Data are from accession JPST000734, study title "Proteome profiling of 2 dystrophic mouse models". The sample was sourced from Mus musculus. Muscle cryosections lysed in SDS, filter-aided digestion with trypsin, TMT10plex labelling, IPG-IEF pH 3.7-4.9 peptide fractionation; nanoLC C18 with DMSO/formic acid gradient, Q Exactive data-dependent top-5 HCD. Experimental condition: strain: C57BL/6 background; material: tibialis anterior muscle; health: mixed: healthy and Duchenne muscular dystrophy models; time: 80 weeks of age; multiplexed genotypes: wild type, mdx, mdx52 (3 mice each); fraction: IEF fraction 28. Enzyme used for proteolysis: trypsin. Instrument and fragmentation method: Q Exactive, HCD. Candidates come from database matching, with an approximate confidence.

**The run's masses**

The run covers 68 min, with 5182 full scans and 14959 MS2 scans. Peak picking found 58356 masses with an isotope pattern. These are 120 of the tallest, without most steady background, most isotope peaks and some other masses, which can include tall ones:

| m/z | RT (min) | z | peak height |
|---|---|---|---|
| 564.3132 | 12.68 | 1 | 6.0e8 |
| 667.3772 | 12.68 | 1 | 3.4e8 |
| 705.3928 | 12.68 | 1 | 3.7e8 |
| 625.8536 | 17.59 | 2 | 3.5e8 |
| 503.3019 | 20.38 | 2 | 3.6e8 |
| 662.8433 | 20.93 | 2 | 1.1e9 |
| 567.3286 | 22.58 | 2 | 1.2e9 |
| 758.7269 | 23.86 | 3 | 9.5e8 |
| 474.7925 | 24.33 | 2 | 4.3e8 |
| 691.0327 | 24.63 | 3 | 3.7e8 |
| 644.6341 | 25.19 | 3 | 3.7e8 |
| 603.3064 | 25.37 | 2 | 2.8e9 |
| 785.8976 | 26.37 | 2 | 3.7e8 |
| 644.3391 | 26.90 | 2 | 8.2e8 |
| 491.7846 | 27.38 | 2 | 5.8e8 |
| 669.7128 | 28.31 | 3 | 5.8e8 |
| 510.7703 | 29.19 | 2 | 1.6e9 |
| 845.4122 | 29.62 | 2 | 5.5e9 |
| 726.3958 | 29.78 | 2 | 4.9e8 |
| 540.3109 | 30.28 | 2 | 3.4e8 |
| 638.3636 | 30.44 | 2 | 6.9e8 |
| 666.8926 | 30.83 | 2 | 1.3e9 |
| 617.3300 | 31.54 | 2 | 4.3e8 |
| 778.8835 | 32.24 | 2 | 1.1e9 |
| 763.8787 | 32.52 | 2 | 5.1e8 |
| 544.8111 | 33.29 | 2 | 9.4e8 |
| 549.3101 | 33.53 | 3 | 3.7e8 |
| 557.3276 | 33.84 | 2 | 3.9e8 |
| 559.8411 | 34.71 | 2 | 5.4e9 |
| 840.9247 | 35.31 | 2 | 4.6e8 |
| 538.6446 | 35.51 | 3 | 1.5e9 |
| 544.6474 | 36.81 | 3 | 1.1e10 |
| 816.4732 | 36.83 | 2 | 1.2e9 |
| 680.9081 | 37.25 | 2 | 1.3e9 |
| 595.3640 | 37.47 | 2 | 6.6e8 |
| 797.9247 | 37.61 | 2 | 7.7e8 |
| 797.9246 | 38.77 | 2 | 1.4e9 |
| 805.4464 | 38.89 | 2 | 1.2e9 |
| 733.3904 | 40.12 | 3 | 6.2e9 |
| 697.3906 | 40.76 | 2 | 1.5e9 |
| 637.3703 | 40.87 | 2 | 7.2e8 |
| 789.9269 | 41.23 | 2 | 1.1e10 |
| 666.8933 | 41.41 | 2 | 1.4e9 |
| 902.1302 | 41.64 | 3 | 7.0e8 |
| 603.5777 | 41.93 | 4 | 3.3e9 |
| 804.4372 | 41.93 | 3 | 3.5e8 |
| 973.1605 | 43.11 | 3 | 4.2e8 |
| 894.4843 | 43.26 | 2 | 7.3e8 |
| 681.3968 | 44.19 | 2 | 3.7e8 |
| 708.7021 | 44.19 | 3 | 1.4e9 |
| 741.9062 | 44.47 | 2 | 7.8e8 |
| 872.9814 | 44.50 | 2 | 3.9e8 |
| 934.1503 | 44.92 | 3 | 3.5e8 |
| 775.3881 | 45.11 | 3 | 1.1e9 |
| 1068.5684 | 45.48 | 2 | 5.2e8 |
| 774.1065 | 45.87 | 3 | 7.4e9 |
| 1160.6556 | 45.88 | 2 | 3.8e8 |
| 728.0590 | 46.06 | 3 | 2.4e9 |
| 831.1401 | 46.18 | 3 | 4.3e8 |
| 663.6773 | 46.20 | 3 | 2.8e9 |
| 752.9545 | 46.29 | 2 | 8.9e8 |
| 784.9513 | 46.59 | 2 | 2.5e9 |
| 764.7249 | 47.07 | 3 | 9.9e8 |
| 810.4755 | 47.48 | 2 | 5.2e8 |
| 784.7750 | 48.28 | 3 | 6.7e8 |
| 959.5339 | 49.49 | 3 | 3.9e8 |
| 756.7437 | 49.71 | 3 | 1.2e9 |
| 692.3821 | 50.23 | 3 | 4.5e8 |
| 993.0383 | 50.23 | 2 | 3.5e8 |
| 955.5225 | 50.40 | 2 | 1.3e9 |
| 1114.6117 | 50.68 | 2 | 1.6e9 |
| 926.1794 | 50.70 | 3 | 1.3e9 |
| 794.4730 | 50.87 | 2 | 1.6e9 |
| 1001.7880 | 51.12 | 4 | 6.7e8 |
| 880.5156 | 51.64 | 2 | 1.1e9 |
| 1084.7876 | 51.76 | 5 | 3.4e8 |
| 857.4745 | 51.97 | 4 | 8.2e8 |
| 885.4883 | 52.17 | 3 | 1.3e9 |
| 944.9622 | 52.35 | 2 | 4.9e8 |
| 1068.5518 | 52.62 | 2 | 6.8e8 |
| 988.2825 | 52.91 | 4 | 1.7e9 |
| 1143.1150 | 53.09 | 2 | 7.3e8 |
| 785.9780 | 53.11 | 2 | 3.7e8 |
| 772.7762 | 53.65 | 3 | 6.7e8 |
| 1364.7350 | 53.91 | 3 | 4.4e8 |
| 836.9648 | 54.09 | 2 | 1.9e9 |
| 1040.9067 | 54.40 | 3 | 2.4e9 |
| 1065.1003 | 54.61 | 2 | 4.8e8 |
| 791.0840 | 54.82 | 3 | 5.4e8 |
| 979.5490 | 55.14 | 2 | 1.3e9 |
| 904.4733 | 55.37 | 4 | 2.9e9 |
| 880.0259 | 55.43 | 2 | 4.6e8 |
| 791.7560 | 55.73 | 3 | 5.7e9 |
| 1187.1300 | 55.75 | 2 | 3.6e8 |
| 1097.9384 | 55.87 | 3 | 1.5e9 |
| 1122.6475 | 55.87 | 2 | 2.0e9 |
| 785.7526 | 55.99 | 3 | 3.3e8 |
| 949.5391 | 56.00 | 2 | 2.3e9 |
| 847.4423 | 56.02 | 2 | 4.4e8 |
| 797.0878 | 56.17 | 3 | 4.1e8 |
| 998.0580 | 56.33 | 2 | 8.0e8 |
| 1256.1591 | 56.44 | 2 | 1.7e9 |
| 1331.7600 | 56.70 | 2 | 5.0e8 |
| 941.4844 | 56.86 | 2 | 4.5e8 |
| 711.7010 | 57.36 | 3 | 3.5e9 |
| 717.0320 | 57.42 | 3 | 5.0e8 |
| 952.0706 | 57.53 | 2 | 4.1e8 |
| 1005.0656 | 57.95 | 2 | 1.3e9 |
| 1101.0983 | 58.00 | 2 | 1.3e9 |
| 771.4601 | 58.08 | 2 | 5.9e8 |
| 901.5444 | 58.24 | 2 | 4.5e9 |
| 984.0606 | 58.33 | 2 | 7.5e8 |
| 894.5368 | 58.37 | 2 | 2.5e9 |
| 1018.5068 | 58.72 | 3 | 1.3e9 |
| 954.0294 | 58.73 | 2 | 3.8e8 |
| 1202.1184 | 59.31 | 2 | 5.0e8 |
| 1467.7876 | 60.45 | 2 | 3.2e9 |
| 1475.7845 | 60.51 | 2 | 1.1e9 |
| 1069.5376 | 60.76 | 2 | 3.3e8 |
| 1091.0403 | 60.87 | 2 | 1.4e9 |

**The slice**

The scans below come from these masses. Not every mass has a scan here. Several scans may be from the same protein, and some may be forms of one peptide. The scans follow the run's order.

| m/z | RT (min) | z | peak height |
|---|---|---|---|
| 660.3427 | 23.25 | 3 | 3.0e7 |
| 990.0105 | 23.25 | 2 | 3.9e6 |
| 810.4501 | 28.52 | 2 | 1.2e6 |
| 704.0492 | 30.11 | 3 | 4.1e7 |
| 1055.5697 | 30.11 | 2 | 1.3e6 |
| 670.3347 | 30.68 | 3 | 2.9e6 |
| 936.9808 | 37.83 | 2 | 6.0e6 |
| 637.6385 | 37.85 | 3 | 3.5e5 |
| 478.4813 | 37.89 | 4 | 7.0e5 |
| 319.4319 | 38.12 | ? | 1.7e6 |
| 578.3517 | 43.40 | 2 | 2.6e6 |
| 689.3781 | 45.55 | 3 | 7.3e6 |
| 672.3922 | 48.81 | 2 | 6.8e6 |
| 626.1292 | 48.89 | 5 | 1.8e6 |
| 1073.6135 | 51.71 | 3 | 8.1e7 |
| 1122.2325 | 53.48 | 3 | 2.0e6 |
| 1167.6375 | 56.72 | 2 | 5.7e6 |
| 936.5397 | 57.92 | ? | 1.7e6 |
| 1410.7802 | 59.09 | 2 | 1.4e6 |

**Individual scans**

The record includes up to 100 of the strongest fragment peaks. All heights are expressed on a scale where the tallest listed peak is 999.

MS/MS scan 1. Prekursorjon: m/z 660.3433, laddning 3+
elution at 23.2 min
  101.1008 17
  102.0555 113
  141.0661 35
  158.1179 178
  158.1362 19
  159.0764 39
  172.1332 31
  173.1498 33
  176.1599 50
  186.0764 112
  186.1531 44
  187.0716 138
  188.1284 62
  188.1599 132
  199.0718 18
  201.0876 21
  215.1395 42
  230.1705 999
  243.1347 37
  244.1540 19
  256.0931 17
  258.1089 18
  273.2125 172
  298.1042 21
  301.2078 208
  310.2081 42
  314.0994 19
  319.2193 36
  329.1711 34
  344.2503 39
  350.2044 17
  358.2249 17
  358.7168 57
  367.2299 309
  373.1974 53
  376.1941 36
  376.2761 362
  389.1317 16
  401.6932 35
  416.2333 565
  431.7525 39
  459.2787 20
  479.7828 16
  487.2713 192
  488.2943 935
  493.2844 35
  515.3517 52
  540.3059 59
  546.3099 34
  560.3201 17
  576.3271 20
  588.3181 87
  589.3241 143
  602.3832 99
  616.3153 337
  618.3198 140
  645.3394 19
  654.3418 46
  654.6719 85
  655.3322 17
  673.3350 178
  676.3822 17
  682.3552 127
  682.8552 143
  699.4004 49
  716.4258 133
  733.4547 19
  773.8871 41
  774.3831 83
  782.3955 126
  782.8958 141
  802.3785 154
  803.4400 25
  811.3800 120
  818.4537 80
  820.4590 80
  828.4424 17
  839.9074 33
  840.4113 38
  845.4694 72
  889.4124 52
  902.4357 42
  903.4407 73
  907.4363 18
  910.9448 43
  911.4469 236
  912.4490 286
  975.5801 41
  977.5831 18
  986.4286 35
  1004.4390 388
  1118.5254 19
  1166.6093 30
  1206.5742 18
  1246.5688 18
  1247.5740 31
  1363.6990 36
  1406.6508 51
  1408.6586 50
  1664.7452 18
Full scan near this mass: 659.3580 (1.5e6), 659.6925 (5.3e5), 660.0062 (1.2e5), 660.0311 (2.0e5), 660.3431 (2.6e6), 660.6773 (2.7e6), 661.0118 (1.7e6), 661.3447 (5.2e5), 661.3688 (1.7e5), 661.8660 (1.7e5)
Matched peaks: 376.2761 -> y1 +K[+229.1629]; 310.2081 -> y3++ +SR; 733.4547 -> y4 +N; 367.2299 -> y4++; 431.7525 -> y5++ +E; 975.5801 -> y6 +L; 488.2943 -> y6++; 589.3241 -> y8++ +SD; 1363.6990 -> y10 +GE; 682.3552 -> y10++; 782.3955 -> y12++ +AE; 839.9074 -> y13++ +D; 301.2078 -> b1 +[+229.1629]-A; 416.2333 -> b2 +D; 487.2713 -> b3 +A; 616.3153 -> b4 +E; 673.3350 -> b5 +G; 802.3785 -> b6 +E; 889.4124 -> b7 +S; 1004.4390 -> b8 +D; 1246.5688 -> b10 +LE; 515.3517 -> y2-NH3; 602.3832 -> y3-NH3; 716.4258 -> y4-NH3; 358.2249 -> y4-H2O++; 358.7168 -> y4-NH3++; 845.4694 -> y5-NH3; 479.7828 -> y6-NH3++; 773.8871 -> y12-NH3++; 655.3322 -> b5-H2O; 986.4286 -> b8-H2O; 273.2125 -> a1; 459.2787 -> a3; 588.3181 -> a4; 645.3394 -> a5; 774.3831 -> a6; 654.3418 -> parent-H2O+++; 654.6719 -> parent-NH3+++; 159.0764 -> internal-DA-CO; 187.0716 -> internal-DA; 201.0876 -> internal-AE; 215.1395 -> internal-LE-CO; 243.1347 -> internal-LE; 258.1089 -> internal-AEG; 389.1317 -> internal-GESD; 102.0555 -> E immonium; 230.1705 -> cleaved tag; 682.8552 -> y10++ M+1; 782.8958 -> y12++ M+1; 840.4113 -> y13++ M+1
Proposed peptide: [+229.1629]-ADAEGESDLENSRK[+229.1629], probability 0.99
Protein: Talin-1 (Tln1, P26039)

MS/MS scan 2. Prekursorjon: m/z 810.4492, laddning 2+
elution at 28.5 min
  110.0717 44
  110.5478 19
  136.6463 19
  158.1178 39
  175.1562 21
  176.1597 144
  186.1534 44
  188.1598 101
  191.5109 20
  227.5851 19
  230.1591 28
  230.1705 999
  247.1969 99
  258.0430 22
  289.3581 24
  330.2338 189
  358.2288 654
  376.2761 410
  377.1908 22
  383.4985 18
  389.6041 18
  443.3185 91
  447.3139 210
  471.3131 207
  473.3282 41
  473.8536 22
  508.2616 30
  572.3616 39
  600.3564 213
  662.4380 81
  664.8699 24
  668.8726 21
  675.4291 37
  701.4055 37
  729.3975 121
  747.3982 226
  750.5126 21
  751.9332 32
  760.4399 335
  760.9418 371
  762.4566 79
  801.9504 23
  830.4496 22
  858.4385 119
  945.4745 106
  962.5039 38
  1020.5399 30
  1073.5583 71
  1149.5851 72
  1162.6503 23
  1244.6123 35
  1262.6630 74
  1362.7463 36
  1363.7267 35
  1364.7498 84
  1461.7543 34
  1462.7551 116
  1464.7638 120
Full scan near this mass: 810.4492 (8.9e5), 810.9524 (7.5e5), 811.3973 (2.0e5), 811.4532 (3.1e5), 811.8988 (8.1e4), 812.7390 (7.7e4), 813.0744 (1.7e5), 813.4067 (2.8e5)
Matched peaks: 376.2761 -> y1 +K[+229.1629]; 675.4291 -> y4 +LEG; 1149.5851 -> y8; 1262.6630 -> y9 +I; 358.2288 -> b1 +[+229.1629]-Q; 471.3131 -> b2 +I; 572.3616 -> b3 +T; 701.4055 -> b4 +E; 830.4496 -> b5 +E; 945.4745 -> b6 +D; 1244.6123 -> b9 +LEG; 330.2338 -> a1; 443.3185 -> a2; 230.1705 -> cleaved tag
Proposed peptide: [+229.1629]-QITEEDLEGK[+229.1629], probability 0.99
Protein: U4/U6.U5 small nuclear ribonucleoprotein 27 kDa protein (Snrnp27, Q8K194)

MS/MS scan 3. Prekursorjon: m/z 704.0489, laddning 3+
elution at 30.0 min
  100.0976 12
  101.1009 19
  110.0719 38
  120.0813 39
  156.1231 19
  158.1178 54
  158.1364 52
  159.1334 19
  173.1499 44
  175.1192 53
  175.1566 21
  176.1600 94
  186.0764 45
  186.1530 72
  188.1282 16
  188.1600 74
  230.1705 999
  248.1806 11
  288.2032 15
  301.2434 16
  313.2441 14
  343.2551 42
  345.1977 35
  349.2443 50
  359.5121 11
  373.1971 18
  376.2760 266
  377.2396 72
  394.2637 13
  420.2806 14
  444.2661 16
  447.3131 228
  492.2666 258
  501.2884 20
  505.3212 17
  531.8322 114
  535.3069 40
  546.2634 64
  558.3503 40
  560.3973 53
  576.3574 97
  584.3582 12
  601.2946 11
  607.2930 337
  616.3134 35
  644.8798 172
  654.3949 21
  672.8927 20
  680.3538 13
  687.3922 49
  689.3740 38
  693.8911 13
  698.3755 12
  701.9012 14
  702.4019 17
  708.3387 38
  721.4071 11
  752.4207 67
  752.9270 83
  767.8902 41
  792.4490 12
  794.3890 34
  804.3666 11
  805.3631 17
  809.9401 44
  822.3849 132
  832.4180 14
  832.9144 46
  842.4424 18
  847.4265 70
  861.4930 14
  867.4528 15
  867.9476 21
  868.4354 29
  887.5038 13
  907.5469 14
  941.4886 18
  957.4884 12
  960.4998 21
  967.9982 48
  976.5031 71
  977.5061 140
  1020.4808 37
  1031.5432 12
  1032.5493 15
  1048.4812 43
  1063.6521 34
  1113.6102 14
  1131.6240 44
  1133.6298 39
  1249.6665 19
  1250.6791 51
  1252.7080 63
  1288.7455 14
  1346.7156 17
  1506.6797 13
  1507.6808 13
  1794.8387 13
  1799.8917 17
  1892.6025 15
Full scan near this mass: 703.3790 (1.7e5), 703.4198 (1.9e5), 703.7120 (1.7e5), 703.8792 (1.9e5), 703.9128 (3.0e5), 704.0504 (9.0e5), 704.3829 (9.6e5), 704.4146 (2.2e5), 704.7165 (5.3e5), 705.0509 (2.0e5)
Matched peaks: 376.2760 -> y1 +K[+229.1629]; 447.3131 -> y2 +A; 576.3574 -> y3 +E; 531.8322 -> y5++ +K[+229.1629]E; 1288.7455 -> y7 +PE; 644.8798 -> y7++; 701.9012 -> y8++ +N; 752.4207 -> y9++ +T; 809.9401 -> y10++ +D; 867.4528 -> y11++ +D; 377.2396 -> b1 +[+229.1629]-F; 492.2666 -> b2 +D; 607.2930 -> b3 +D; 708.3387 -> b4 +T; 822.3849 -> b5 +N; 1048.4812 -> b7 +PE; 767.8902 -> b9++ +K[+229.1629]E; 832.4180 -> b10++ +E; 558.3503 -> y3-H2O; 687.3922 -> y4-H2O; 804.3666 -> b5-H2O; 805.3631 -> b5-NH3; 349.2443 -> a1; 794.3890 -> a5; 1020.4808 -> a7; 698.3755 -> parent-NH3+++; 584.3582 -> internal-PEK[+229.1629]; 842.4424 -> internal-PEK[+229.1629]EE; 120.0813 -> F immonium; 230.1705 -> cleaved tag; 702.4019 -> y8++ M+1; 752.9270 -> y9++ M+1; 867.9476 -> y11++ M+1
Proposed peptide: [+229.1629]-FDDTNPEK[+229.1629]EEAK[+229.1629], probability 0.99
Protein: Glutamine--tRNA ligase (Qars1, Q8BML9)

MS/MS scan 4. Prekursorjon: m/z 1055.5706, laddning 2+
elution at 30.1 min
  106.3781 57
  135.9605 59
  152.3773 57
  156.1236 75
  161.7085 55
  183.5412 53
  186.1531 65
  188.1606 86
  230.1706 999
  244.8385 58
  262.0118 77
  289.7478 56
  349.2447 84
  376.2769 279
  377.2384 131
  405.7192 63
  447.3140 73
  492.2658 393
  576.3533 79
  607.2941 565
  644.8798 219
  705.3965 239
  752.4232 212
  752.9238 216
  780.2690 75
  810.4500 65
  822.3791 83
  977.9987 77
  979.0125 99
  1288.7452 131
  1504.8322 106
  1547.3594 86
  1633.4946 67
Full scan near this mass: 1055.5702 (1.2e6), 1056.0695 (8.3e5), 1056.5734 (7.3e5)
Same neutral mass as scan 3, in a different charge state and at about the same time. The peaks in common include scan 3's b3, b5, y1, y2, y3, y7, y7++ and y9++.
Matched peaks: 376.2769 -> y1 +K[+229.1629]; 447.3140 -> y2 +A; 576.3533 -> y3 +E; 705.3965 -> y4 +E; 1288.7452 -> y7 +PEK[+229.1629]; 644.8798 -> y7++; 752.4232 -> y9++ +TN; 377.2384 -> b1 +[+229.1629]-F; 492.2658 -> b2 +D; 607.2941 -> b3 +D; 822.3791 -> b5 +TN; 349.2447 -> a1; 230.1706 -> cleaved tag; 752.9238 -> y9++ M+1
Proposed peptide: [+229.1629]-FDDTNPEK[+229.1629]EEAK[+229.1629], probability 0.99
Protein: Glutamine--tRNA ligase (Qars1, Q8BML9)

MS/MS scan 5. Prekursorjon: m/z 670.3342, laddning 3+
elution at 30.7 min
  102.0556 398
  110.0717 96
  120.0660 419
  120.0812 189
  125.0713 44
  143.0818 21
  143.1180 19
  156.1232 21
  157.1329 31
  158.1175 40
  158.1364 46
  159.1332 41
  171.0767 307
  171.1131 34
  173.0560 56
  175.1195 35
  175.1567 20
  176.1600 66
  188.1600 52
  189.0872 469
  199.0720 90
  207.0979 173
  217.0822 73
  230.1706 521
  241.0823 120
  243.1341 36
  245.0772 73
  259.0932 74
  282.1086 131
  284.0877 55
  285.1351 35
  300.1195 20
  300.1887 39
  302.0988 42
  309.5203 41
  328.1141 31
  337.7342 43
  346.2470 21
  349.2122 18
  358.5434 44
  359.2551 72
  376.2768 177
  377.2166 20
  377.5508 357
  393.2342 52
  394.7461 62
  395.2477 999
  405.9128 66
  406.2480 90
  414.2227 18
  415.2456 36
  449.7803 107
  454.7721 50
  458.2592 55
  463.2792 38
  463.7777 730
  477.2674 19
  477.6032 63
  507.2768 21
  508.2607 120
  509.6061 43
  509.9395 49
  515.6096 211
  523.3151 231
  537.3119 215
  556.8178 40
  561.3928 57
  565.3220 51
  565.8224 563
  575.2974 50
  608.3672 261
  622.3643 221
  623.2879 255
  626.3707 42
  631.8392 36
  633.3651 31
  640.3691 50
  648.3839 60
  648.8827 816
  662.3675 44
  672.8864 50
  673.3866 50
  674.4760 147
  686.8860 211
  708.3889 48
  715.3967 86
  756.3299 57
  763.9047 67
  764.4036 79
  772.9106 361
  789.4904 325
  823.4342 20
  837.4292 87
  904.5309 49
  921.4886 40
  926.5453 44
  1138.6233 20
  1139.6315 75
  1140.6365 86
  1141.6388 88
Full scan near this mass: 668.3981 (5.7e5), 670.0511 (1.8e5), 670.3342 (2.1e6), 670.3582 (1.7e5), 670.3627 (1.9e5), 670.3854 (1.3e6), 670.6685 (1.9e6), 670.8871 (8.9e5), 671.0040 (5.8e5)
Matched peaks: 120.0660 -> y1 +T; 207.0979 -> y2 +S; 337.7342 -> b2++ +[+229.1629]-SK[+229.1629]; 789.4904 -> b3 +D; 395.2477 -> b3++; 926.5453 -> b4 +H; 463.7777 -> b4++; 537.3119 -> b5++ +F; 565.8224 -> b6++ +G; 622.3643 -> b7++ +L; 686.8860 -> b8++ +E; 715.3967 -> b9++ +G; 772.9106 -> b10++ +D; 837.4292 -> b11++ +E; 102.0556 -> y1-H2O; 189.0872 -> y2-H2O; 454.7721 -> b4-H2O++; 556.8178 -> b6-H2O++; 763.9047 -> b10-H2O++; 764.4036 -> b10-NH3++; 143.1180 -> internal-GL-CO; 171.1131 -> internal-GL; 173.0560 -> internal-GD; 199.0720 -> internal-ES-H2O; 217.0822 -> internal-ES; 241.0823 -> internal-EE-H2O; 243.1341 -> internal-LE; 245.0772 -> internal-DE; 259.0932 -> internal-EE; 284.0877 -> internal-EGD-H2O; 285.1351 -> internal-HF; 302.0988 -> internal-EGD; 110.0717 -> H immonium; 120.0812 -> F immonium; 230.1706 -> cleaved tag
Proposed peptide: [+229.1629]-SK[+229.1629]DHFGLEGDEEST, probability 0.99
Protein: Talin-1 (Tln1, P26039)

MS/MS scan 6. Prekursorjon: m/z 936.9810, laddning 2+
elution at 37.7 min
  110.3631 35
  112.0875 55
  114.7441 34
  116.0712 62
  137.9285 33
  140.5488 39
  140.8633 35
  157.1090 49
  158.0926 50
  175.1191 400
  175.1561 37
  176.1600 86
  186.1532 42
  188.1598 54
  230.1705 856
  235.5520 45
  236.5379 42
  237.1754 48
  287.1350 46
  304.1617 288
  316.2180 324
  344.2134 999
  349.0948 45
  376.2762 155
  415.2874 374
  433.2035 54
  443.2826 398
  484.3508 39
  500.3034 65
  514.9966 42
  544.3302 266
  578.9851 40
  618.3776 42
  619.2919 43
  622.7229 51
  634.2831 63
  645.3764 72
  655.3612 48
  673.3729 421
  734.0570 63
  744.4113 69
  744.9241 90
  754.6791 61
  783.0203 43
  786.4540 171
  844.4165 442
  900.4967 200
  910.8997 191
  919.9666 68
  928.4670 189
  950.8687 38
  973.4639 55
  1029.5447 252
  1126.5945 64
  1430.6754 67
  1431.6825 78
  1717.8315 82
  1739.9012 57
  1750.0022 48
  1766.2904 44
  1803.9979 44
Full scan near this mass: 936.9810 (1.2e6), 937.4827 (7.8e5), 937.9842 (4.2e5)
Matched peaks: 175.1191 -> y1 +R; 304.1617 -> y2 +E; 433.2035 -> y3 +E; 634.2831 -> y5 +SN; 844.4165 -> y7 +PL; 973.4639 -> y8 +E; 1430.6754 -> y12; 344.2134 -> b1 +[+229.1629]-N; 443.2826 -> b2 +V; 544.3302 -> b3 +T; 673.3729 -> b4 +E; 786.4540 -> b5 +L; 900.4967 -> b6 +N; 1029.5447 -> b7 +E; 1126.5945 -> b8 +P; 157.1090 -> y1-H2O; 158.0926 -> y1-NH3; 287.1350 -> y2-NH3; 655.3612 -> b4-H2O; 316.2180 -> a1; 415.2874 -> a2; 645.3764 -> a4; 928.4670 -> parent-NH3++; 112.0875 -> R-NH3 immonium; 230.1705 -> cleaved tag; 1431.6825 -> y12 M+1
Proposed peptide: [+229.1629]-NVTELNEPLSNEER, probability 0.99
Protein: 14-3-3 protein gamma (Ywhag, P61982)

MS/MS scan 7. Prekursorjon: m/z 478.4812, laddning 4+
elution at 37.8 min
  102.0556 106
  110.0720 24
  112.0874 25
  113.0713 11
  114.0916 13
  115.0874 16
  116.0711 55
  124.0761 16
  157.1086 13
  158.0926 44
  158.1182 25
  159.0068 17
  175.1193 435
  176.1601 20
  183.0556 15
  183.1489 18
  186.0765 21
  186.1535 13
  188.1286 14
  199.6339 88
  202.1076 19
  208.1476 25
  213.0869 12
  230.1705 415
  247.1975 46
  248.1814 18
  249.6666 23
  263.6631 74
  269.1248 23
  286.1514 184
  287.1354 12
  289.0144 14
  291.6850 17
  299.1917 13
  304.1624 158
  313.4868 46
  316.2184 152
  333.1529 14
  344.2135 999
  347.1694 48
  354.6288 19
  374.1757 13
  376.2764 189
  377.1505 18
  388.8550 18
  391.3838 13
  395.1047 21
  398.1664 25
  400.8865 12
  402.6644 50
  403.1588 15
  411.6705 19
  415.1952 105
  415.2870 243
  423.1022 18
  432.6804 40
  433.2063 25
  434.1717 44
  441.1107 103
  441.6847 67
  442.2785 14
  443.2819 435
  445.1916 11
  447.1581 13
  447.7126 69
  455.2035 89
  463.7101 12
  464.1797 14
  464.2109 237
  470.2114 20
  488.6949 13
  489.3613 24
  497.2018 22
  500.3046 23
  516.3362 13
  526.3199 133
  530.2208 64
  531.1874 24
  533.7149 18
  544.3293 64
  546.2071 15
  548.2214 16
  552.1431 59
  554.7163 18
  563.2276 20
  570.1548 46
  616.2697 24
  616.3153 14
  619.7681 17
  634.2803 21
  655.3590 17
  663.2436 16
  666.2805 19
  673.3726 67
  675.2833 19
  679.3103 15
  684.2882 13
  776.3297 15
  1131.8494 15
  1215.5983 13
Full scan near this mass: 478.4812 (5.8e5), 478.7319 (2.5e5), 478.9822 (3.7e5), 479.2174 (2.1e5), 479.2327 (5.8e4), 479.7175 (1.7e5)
Against scan 6, this peptide measures about 37.95 Da heavier. The peaks in common include that scan's b1, b2, b3, b4, y1, y2, y3 and y5.
Matched peaks: 175.1193 -> y1 +R; 304.1624 -> y2 +E; 433.2063 -> y3 +E; 634.2803 -> y5 +SN; 563.2276 -> y9++; 619.7681 -> y10++ +L; 684.2882 -> y11++ +E; 344.2135 -> b1 +[+229.1629]-N; 443.2819 -> b2 +V; 544.3293 -> b3 +T; 673.3726 -> b4 +E; 157.1086 -> y1-H2O; 158.0926 -> y1-NH3; 286.1514 -> y2-H2O; 287.1354 -> y2-NH3; 415.1952 -> y3-H2O; 530.2208 -> y4-NH3; 616.2697 -> y5-H2O; 497.2018 -> y8-H2O++; 554.7163 -> y9-NH3++; 675.2833 -> y11-H2O++; 526.3199 -> b3-H2O; 655.3590 -> b4-H2O; 316.2184 -> a1; 415.2870 -> a2; 516.3362 -> a3; 102.0556 -> E immonium; 112.0874 -> R-NH3 immonium; 230.1705 -> cleaved tag
Proposed peptide: [+229.1629]-NVTELNEPLSNEER + a calcium ion in place of two protons (+37.947 Da) (site open), probability 0.90
Protein: 14-3-3 protein gamma (Ywhag, P61982)

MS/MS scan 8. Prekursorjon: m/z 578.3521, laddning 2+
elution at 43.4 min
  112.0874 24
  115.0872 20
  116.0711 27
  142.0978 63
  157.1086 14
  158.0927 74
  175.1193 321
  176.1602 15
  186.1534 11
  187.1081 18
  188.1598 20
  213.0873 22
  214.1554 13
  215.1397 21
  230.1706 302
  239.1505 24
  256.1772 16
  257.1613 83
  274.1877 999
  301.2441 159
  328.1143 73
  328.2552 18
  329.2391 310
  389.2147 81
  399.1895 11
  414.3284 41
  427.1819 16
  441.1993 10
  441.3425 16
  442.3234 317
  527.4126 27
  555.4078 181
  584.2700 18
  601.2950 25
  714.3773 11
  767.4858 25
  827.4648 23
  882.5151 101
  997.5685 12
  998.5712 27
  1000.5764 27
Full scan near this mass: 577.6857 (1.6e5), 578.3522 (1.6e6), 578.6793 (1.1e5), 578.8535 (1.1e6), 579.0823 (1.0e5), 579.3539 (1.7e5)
Matched peaks: 175.1193 -> y1 +R; 274.1877 -> y2 +V; 389.2147 -> y3 +D; 601.2950 -> y5 +PD; 714.3773 -> y6 +L; 827.4648 -> y7 +I; 329.2391 -> b1 +[+229.1629]-V; 442.3234 -> b2 +I; 555.4078 -> b3 +L; 767.4858 -> b5 +PD; 882.5151 -> b6 +D; 157.1086 -> y1-H2O; 158.0927 -> y1-NH3; 256.1772 -> y2-H2O; 257.1613 -> y2-NH3; 584.2700 -> y5-NH3; 301.2441 -> a1; 414.3284 -> a2; 527.4126 -> a3; 213.0873 -> internal-PD; 328.1143 -> internal-PDD; 427.1819 -> internal-PDDV; 441.1993 -> internal-LPDD; 112.0874 -> R-NH3 immonium; 230.1706 -> cleaved tag
Proposed peptide: [+229.1629]-VILPDDVR, probability 0.99
Protein: Rab-like protein 6 (Rabl6, Q5U3K5)

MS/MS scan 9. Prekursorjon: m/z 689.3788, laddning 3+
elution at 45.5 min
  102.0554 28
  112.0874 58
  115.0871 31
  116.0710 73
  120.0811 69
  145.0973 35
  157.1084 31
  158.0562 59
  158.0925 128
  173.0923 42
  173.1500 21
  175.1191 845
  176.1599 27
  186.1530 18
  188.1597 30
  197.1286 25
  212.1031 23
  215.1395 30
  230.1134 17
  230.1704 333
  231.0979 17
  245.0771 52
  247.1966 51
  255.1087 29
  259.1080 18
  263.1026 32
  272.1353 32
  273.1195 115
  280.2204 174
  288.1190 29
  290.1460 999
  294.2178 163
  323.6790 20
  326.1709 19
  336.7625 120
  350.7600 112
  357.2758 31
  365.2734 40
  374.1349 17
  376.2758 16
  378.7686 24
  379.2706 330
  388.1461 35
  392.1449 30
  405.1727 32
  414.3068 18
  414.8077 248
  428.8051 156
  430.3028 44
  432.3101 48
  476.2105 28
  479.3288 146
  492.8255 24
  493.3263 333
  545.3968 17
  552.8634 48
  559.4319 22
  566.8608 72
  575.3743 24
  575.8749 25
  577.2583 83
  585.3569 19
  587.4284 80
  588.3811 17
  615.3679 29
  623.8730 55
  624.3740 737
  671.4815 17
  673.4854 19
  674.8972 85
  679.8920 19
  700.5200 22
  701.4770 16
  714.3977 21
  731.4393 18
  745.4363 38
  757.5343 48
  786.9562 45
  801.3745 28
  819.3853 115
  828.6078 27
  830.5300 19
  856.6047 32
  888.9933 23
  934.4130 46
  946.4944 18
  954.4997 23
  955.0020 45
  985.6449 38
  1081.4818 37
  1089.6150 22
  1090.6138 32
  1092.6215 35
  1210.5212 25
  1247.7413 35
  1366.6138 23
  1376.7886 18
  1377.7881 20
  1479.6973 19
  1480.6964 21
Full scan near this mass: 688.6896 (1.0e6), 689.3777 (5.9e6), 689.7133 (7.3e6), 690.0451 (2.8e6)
Matched peaks: 175.1191 -> y1 +R; 290.1460 -> y2 +D; 405.1727 -> y3 +D; 476.2105 -> y4 +A; 577.2583 -> y5 +T; 819.3853 -> y7 +EI; 934.4130 -> y8 +D; 1081.4818 -> y9 +F; 1210.5212 -> y10 +E; 1366.6138 -> y12 +GV; 1479.6973 -> y13 +L; 587.4284 -> b1 +[+229.1629]-K[+229.1629]; 294.2178 -> b1++; 350.7600 -> b2++ +L; 757.5343 -> b3 +G; 379.2706 -> b3++; 856.6047 -> b4 +V; 428.8051 -> b4++; 985.6449 -> b5 +E; 493.3263 -> b5++; 566.8608 -> b6++ +F; 1247.7413 -> b7 +D; 624.3740 -> b7++; 1376.7886 -> b8 +E; 745.4363 -> b9++ +I; 888.9933 -> b12++ +TAD; 157.1084 -> y1-H2O; 158.0925 -> y1-NH3; 272.1353 -> y2-H2O; 273.1195 -> y2-NH3; 388.1461 -> y3-NH3; 801.3745 -> y7-H2O; 615.3679 -> b7-H2O++; 679.8920 -> b8-H2O++; 786.9562 -> b10-H2O++; 559.4319 -> a1; 828.6078 -> a4; 145.0973 -> internal-TA-CO; 173.0923 -> internal-TA; 197.1286 -> internal-IT-H2O; 215.1395 -> internal-IT; 245.0771 -> internal-DE; 263.1026 -> internal-FD; 288.1190 -> internal-TAD; 374.1349 -> internal-EFD-H2O; 392.1449 -> internal-EFD; 102.0554 -> E immonium; 112.0874 -> R-NH3 immonium; 120.0811 -> F immonium; 230.1704 -> cleaved tag; 1377.7881 -> b8 M+1; 1480.6964 -> y13 M+1
Proposed peptide: [+229.1629]-K[+229.1629]LGVEFDEITADDR, probability 0.99
Protein: Fatty acid-binding protein, adipocyte (Fabp4, P04117)

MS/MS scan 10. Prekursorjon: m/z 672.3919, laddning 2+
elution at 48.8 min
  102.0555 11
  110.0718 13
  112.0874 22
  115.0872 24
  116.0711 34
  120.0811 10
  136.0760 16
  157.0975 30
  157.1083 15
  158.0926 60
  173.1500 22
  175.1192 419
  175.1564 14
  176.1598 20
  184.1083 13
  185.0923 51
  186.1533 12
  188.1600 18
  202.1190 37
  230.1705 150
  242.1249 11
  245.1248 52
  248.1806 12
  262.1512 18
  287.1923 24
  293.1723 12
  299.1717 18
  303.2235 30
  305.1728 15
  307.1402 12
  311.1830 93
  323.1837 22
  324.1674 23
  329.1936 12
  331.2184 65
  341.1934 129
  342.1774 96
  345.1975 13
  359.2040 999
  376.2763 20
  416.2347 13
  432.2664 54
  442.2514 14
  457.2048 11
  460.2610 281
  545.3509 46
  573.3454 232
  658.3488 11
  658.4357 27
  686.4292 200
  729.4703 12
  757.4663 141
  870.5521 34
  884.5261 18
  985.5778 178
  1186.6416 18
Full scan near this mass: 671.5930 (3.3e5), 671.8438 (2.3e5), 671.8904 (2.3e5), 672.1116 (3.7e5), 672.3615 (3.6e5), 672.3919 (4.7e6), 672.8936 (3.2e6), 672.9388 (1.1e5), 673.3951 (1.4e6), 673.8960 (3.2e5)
Matched peaks: 175.1192 -> y1 +R; 262.1512 -> y2 +S; 359.2040 -> y3 +P; 658.3488 -> y6 +ALD; 884.5261 -> y8 +LL; 331.2184 -> b1 +[+229.1629]-T; 460.2610 -> b2 +E; 573.3454 -> b3 +L; 686.4292 -> b4 +L; 757.4663 -> b5 +A; 870.5521 -> b6 +L; 985.5778 -> b7 +D; 157.1083 -> y1-H2O; 158.0926 -> y1-NH3; 245.1248 -> y2-NH3; 341.1934 -> y3-H2O; 342.1774 -> y3-NH3; 457.2048 -> y4-NH3; 442.2514 -> b2-H2O; 303.2235 -> a1; 432.2664 -> a2; 545.3509 -> a3; 658.4357 -> a4; 729.4703 -> a5; 157.0975 -> internal-PS-CO; 185.0923 -> internal-PS; 102.0555 -> E immonium; 112.0874 -> R-NH3 immonium; 230.1705 -> cleaved tag
Proposed peptide: [+229.1629]-TELLALDPSR, probability 0.99
Protein: Alkaline phosphatase, tissue-nonspecific isozyme (Alpl, P09242)

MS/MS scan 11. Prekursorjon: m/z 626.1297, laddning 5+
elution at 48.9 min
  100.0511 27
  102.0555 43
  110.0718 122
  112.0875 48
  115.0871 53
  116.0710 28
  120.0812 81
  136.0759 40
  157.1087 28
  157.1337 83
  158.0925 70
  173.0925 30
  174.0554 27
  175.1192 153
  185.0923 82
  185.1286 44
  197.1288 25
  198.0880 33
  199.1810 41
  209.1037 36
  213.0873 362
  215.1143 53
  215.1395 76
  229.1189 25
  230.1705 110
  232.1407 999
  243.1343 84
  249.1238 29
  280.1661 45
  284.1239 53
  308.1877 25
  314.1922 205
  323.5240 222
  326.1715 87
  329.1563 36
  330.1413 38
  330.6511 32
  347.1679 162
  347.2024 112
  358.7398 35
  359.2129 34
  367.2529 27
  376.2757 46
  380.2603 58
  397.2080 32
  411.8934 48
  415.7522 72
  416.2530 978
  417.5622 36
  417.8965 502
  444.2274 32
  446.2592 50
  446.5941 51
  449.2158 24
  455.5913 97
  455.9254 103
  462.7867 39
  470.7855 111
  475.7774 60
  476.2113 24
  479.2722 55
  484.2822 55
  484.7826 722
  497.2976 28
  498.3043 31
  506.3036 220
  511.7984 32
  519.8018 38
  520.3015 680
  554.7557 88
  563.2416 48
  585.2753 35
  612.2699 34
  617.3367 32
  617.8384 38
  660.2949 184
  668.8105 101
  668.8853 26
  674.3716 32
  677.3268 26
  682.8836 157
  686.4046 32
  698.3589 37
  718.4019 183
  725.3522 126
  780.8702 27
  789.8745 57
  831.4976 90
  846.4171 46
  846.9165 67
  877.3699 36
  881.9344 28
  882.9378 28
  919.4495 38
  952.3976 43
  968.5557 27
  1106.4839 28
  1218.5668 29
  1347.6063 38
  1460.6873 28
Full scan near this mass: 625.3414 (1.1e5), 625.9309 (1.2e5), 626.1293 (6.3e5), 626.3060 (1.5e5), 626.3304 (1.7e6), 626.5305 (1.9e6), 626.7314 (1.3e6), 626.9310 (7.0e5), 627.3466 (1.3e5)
Matched peaks: 175.1192 -> y1 +R; 232.1407 -> y2 +G; 347.1679 -> y3 +N[+0.9840]; 476.2113 -> y4 +E; 563.2416 -> y5 +S; 660.2949 -> y6 +P; 330.6511 -> y6++; 952.3976 -> y8 +YE; 554.7557 -> y9++ +R; 612.2699 -> y10++ +D; 668.8105 -> y11++ +I; 725.3522 -> y12++ +L; 789.8745 -> y13++ +E; 846.4171 -> y14++ +L; 881.9344 -> y15++ +A; 359.2129 -> b1 +[+229.1629]-E; 358.7398 -> b2++ +K[+229.1629]; 831.4976 -> b3 +D; 416.2530 -> b3++; 968.5557 -> b4 +H; 484.7826 -> b4++; 323.5240 -> b4+++; 520.3015 -> b5++ +A; 347.2024 -> b5+++; 417.8965 -> b7+++ +PD; 682.8836 -> b8++ +L; 455.5913 -> b8+++; 718.4019 -> b9++ +A; 479.2722 -> b9+++; 157.1087 -> y1-H2O; 158.0925 -> y1-NH3; 215.1143 -> y2-NH3; 329.1563 -> y3-H2O; 330.1413 -> y3-NH3; 780.8702 -> y13-H2O++; 475.7774 -> b4-H2O++; 617.3367 -> b7-H2O++; 674.3716 -> b8-NH3++; 157.1337 -> internal-LA-CO; 185.0923 -> internal-PS; 185.1286 -> internal-LA; 209.1037 -> internal-HA; 213.0873 -> internal-PD; 215.1395 -> internal-LE-CO; 229.1189 -> internal-DL; 243.1343 -> internal-LE; 284.1239 -> internal-APD; 326.1715 -> internal-PDL; 397.2080 -> internal-APDL; 449.2158 -> internal-RYE; 498.3043 -> internal-LIDR; 102.0555 -> E immonium; 110.0718 -> H immonium; 112.0875 -> R-NH3 immonium; 136.0759 -> Y immonium; 230.1705 -> cleaved tag; 455.9254 -> b8+++ M+1; 617.8384 -> b7-H2O++ M+1; 846.9165 -> y14++ M+1
Proposed peptide: [+229.1629]-EK[+229.1629]DHAPDLALELIDRYEPSEN[+0.9840]GR, probability 0.99
Protein: 1-phosphatidylinositol 4,5-bisphosphate phosphodiesterase delta-4 (Plcd4, Q8K3R3)

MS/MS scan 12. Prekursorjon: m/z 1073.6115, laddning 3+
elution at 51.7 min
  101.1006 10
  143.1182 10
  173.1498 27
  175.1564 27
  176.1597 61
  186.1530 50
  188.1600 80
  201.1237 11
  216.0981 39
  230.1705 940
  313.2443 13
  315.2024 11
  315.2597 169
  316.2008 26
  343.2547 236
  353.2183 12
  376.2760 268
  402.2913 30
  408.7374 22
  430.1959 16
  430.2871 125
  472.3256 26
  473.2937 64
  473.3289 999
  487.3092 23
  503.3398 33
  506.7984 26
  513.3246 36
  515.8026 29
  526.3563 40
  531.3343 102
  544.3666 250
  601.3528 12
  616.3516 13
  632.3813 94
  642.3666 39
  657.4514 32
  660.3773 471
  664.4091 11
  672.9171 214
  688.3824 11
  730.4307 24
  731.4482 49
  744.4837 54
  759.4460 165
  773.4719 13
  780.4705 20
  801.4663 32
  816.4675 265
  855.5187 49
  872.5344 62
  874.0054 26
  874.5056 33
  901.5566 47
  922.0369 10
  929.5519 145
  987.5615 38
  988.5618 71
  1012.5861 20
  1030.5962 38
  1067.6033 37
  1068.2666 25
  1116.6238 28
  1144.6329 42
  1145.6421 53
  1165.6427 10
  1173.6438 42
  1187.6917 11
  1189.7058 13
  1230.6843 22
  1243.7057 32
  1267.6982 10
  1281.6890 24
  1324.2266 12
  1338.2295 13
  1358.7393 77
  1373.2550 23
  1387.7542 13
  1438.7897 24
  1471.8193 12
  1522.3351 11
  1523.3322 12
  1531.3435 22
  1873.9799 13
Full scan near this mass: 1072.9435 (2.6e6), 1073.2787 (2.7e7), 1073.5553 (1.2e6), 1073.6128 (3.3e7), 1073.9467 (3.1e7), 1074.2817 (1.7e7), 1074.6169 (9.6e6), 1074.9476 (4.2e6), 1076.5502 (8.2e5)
Matched peaks: 376.2760 -> y1 +K[+229.1629]; 473.3289 -> y2 +P; 544.3666 -> y3 +A; 657.4514 -> y4 +I; 744.4837 -> y5 +S; 872.5344 -> y6 +Q; 987.5615 -> y7 +D; 672.9171 -> y8++ +K[+229.1629]; 730.4307 -> y9++ +D; 874.0054 -> y12++ +STV; 343.2547 -> b1 +[+229.1629]-I; 430.2871 -> b2 +S; 531.3343 -> b3 +T; 660.3773 -> b4 +E; 759.4460 -> b5 +V; 816.4675 -> b6 +G; 929.5519 -> b7 +I; 1030.5962 -> b8 +T; 1144.6329 -> b9 +N; 1243.7057 -> b10 +V; 1358.7393 -> b11 +D; 1471.8193 -> b12 +L; 1173.6438 -> b18++; 1373.2550 -> b22++; 526.3563 -> y3-H2O; 855.5187 -> y6-NH3; 664.4091 -> y8-NH3++; 922.0369 -> y13-NH3++; 513.3246 -> b3-H2O; 642.3666 -> b4-H2O; 1012.5861 -> b8-H2O; 315.2597 -> a1; 402.2913 -> a2; 503.3398 -> a3; 632.3813 -> a4; 731.4482 -> a5; 901.5566 -> a7; 1067.6033 -> parent-NH3+++; 201.1237 -> internal-LS; 216.0981 -> internal-TN; 430.1959 -> internal-TNVD; 473.2937 -> internal-DK[+229.1629]; 601.3528 -> internal-K[+229.1629]DQ; 688.3824 -> internal-K[+229.1629]DQS; 230.1705 -> cleaved tag; 874.5056 -> y12++ M+1; 988.5618 -> y7 M+1; 1145.6421 -> b9 M+1
Proposed peptide: [+229.1629]-ISTEVGITNVDLSTVDK[+229.1629]DQSIAPK[+229.1629] as its M+1 isotope, probability 0.85
Protein: Dolichyl-diphosphooligosaccharide--protein glycosyltransferase subunit 2 (Rpn2, Q9DBG6)

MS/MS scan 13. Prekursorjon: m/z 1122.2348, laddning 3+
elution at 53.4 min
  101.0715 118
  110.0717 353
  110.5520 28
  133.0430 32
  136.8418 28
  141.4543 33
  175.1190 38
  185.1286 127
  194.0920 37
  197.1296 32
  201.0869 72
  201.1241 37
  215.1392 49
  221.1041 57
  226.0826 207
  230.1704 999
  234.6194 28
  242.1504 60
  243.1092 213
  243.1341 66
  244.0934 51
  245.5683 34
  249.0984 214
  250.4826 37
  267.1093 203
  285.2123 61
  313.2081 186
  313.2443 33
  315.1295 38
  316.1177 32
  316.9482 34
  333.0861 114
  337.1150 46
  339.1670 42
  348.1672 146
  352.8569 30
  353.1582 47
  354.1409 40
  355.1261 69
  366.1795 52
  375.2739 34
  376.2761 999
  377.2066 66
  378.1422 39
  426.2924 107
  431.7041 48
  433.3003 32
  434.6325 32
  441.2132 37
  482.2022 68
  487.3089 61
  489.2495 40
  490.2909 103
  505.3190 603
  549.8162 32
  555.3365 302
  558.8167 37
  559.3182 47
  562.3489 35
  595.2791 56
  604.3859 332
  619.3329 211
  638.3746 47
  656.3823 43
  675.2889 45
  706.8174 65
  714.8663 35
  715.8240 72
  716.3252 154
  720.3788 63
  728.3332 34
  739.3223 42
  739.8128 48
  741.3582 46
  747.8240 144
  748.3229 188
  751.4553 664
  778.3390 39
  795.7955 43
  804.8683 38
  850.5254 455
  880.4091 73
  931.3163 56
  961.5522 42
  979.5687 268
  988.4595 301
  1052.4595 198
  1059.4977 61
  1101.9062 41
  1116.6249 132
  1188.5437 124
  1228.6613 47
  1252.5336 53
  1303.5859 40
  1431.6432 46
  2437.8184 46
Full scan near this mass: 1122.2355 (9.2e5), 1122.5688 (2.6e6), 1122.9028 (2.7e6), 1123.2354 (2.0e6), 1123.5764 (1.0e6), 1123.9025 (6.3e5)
Matched peaks: 376.2761 -> y1 +K[+229.1629]; 505.3190 -> y2 +E; 604.3859 -> y3 +V; 751.4553 -> y4 +F; 850.5254 -> y5 +V; 979.5687 -> y6 +E; 1116.6249 -> y7 +H; 558.8167 -> y7++; 377.2066 -> b1 +[+229.1629]-M[+15.9949]; 490.2909 -> b2 +L; 619.3329 -> b3 +E; 720.3788 -> b4 +T; 880.4091 -> b5 +C[+57.0215]; 1052.4595 -> b7 +GD; 1252.5336 -> b9 +AE; 487.3089 -> y2-H2O; 961.5522 -> y6-H2O; 549.8162 -> y7-H2O++; 426.2924 -> b2-CH4SO; 555.3365 -> b3-CH4SO; 656.3823 -> b4-CH4SO; 988.4595 -> b7-CH4SO; 1059.4977 -> b8-CH4SO; 1188.5437 -> b9-CH4SO; 185.1286 -> internal-LA; 201.0869 -> internal-AE; 201.1241 -> internal-LS; 215.1392 -> internal-LE-CO; 226.0826 -> internal-EN-H2O; 242.1504 -> internal-QL; 243.1092 -> internal-NQ; 243.1341 -> internal-LE; 244.0934 -> internal-EN; 249.0984 -> internal-HE-H2O; 267.1093 -> internal-HE; 315.1295 -> internal-AEN; 333.0861 -> internal-C[+57.0215]GD; 348.1672 -> internal-HEV-H2O; 353.1582 -> internal-SQH; 366.1795 -> internal-HEV; 482.2022 -> internal-SQHE; 101.0715 -> Q immonium; 110.0717 -> H immonium; 133.0430 -> C(cam) immonium; 230.1704 -> cleaved tag; 559.3182 -> y7++ M+1
Proposed peptide: [+229.1629]-M[+15.9949]LETC[+57.0215]GDAENQLALELSQHEVFVEK[+229.1629], probability 0.99
Protein: Rho GTPase-activating protein 17 (Arhgap17, Q3UIA2)

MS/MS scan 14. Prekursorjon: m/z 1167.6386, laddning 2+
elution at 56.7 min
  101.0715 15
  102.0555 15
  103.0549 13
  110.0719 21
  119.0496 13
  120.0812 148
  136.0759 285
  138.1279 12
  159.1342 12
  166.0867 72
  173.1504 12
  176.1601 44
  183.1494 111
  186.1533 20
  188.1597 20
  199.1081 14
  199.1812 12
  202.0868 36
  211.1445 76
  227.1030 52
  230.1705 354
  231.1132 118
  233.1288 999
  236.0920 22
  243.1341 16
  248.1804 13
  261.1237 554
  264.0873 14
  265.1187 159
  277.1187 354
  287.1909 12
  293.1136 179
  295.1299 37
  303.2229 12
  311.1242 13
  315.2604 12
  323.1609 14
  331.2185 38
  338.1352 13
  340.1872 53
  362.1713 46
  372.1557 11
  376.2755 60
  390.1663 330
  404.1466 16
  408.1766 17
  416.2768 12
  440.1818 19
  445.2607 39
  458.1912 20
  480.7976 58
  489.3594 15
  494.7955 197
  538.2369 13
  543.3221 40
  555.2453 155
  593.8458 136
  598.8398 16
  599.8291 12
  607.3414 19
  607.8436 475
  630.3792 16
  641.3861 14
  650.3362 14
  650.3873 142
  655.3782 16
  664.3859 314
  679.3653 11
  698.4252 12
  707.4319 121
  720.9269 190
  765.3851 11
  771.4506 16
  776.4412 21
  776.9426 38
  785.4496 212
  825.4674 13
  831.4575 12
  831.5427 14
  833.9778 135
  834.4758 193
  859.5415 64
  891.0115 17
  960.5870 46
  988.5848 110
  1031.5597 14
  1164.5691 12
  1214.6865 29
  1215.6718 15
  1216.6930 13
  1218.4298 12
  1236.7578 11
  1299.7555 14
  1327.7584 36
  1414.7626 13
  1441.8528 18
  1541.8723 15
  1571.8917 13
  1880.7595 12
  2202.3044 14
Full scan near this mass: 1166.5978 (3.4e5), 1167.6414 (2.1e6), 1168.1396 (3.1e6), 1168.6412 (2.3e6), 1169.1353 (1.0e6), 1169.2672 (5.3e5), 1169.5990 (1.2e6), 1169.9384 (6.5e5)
Matched peaks: 166.0867 -> y1 +F; 295.1299 -> y2 +E; 458.1912 -> y3 +Y; 555.2453 -> y4 +P; 765.3851 -> y6 +PI; 331.2185 -> b1 +[+229.1629]-T; 445.2607 -> b2 +N; 859.5415 -> b4 +GK[+229.1629]; 988.5848 -> b5 +E; 1214.6865 -> b7 +PE; 1327.7584 -> b8 +L; 664.3859 -> b8++; 720.9269 -> b9++ +L; 785.4496 -> b10++ +E; 833.9778 -> b11++ +P; 277.1187 -> y2-H2O; 440.1818 -> y3-H2O; 655.3782 -> b8-H2O++; 776.4412 -> b10-H2O++; 776.9426 -> b10-NH3++; 825.4674 -> b11-NH3++; 303.2229 -> a1; 831.5427 -> a4; 960.5870 -> a5; 340.1872 -> internal-PEL; 372.1557 -> internal-PYE-H2O; 390.1663 -> internal-PYE; 641.3861 -> internal-GK[+229.1629]EP; 679.3653 -> internal-PELLEP; 102.0555 -> E immonium; 120.0812 -> F immonium; 136.0759 -> Y immonium; 230.1705 -> cleaved tag; 834.4758 -> b11++ M+1
Proposed peptide: [+229.1629]-TNGK[+229.1629]EPELLEPIPYEF, probability 0.99
Protein: Large ribosomal subunit protein eL21 (Rpl21, O09167)

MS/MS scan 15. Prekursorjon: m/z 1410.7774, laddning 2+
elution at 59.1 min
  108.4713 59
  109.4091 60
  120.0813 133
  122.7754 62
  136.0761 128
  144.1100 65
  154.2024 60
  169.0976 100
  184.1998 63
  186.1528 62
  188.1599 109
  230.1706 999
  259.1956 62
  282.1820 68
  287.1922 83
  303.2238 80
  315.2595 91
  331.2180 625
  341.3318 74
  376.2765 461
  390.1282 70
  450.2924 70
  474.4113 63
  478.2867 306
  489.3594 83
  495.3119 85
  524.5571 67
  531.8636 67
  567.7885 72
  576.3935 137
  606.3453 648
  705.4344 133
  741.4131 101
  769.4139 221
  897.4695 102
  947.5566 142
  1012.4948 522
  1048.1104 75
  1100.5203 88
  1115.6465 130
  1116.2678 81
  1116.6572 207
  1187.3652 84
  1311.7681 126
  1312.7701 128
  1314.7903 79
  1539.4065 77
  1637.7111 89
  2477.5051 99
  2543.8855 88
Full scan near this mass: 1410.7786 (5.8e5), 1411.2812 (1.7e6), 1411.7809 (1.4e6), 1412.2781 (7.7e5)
Matched peaks: 376.2765 -> y1 +K[+229.1629]; 489.3594 -> y2 +L; 576.3935 -> y3 +S; 705.4344 -> y4 +E; 947.5566 -> y6 +LE; 1115.6465 -> y8 +PA; 1311.7681 -> y10 +PV; 331.2180 -> b1 +[+229.1629]-T; 478.2867 -> b2 +F; 606.3453 -> b3 +Q; 769.4139 -> b4 +Y; 897.4695 -> b5 +Q; 1012.4948 -> b6 +D; 303.2238 -> a1; 450.2924 -> a2; 741.4131 -> a4; 169.0976 -> internal-PA; 282.1820 -> internal-PAL; 120.0813 -> F immonium; 136.0761 -> Y immonium; 230.1706 -> cleaved tag; 1312.7701 -> y10 M+1
Proposed peptide: [+229.1629]-TFQYQDSLPSLPVPALEESLK[+229.1629], probability 0.99
Protein: Peroxisomal carnitine O-octanoyltransferase (Crot, Q9DC50)

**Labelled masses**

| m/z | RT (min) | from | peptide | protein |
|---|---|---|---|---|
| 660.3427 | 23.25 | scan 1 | [+229.1629]-ADAEGESDLENSRK[+229.1629] | Tln1 |
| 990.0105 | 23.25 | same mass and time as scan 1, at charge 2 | [+229.1629]-ADAEGESDLENSRK[+229.1629] | Tln1 |
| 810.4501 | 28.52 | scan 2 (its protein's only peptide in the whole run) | [+229.1629]-QITEEDLEGK[+229.1629] | Snrnp27 (rests on one peptide) |
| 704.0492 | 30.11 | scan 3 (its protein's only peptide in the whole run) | [+229.1629]-FDDTNPEK[+229.1629]EEAK[+229.1629] | Qars1 (rests on one peptide) |
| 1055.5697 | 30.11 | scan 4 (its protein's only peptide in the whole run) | [+229.1629]-FDDTNPEK[+229.1629]EEAK[+229.1629] | Qars1 (rests on one peptide) |
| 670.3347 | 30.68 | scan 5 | [+229.1629]-SK[+229.1629]DHFGLEGDEEST | Tln1 |
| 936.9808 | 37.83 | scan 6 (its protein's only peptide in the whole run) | [+229.1629]-NVTELNEPLSNEER | Ywhag (rests on one peptide) |
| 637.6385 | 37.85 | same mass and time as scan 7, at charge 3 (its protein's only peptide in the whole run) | [+229.1629]-NVTELNEPLSNEER with a calcium ion in place of two protons (+37.947 Da) (unlocalised) | Ywhag (rests on one peptide) |
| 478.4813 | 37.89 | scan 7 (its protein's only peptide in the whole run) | [+229.1629]-NVTELNEPLSNEER and a calcium ion in place of two protons (+37.947 Da), position not fixed by the fragments | Ywhag (rests on one peptide) |
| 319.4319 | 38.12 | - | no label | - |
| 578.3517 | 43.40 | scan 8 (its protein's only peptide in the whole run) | [+229.1629]-VILPDDVR | Rabl6 (rests on one peptide) |
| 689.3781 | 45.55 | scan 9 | [+229.1629]-K[+229.1629]LGVEFDEITADDR | Fabp4 |
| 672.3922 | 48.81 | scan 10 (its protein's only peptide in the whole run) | [+229.1629]-TELLALDPSR | Alpl (rests on one peptide) |
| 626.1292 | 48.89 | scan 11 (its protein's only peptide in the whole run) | [+229.1629]-EK[+229.1629]DHAPDLALELIDRYEPSEN[+0.9840]GR | Plcd4 (rests on one peptide) |
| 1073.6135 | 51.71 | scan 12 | [+229.1629]-ISTEVGITNVDLSTVDK[+229.1629]DQSIAPK[+229.1629] as its M+1 isotope | Rpn2 |
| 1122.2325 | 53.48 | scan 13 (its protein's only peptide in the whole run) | [+229.1629]-M[+15.9949]LETC[+57.0215]GDAENQLALELSQHEVFVEK[+229.1629] | Arhgap17 (rests on one peptide) |
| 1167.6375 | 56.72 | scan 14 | [+229.1629]-TNGK[+229.1629]EPELLEPIPYEF | Rpl21 |
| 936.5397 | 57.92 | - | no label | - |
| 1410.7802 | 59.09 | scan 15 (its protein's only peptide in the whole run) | [+229.1629]-TFQYQDSLPSLPVPALEESLK[+229.1629] | Crot (rests on one peptide) |

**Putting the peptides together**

- Scans 1 and 5: 2 peptides of Talin-1 (Tln1, P26039). These scans cover residues 405-418 and 842-855 of its 2541 residues.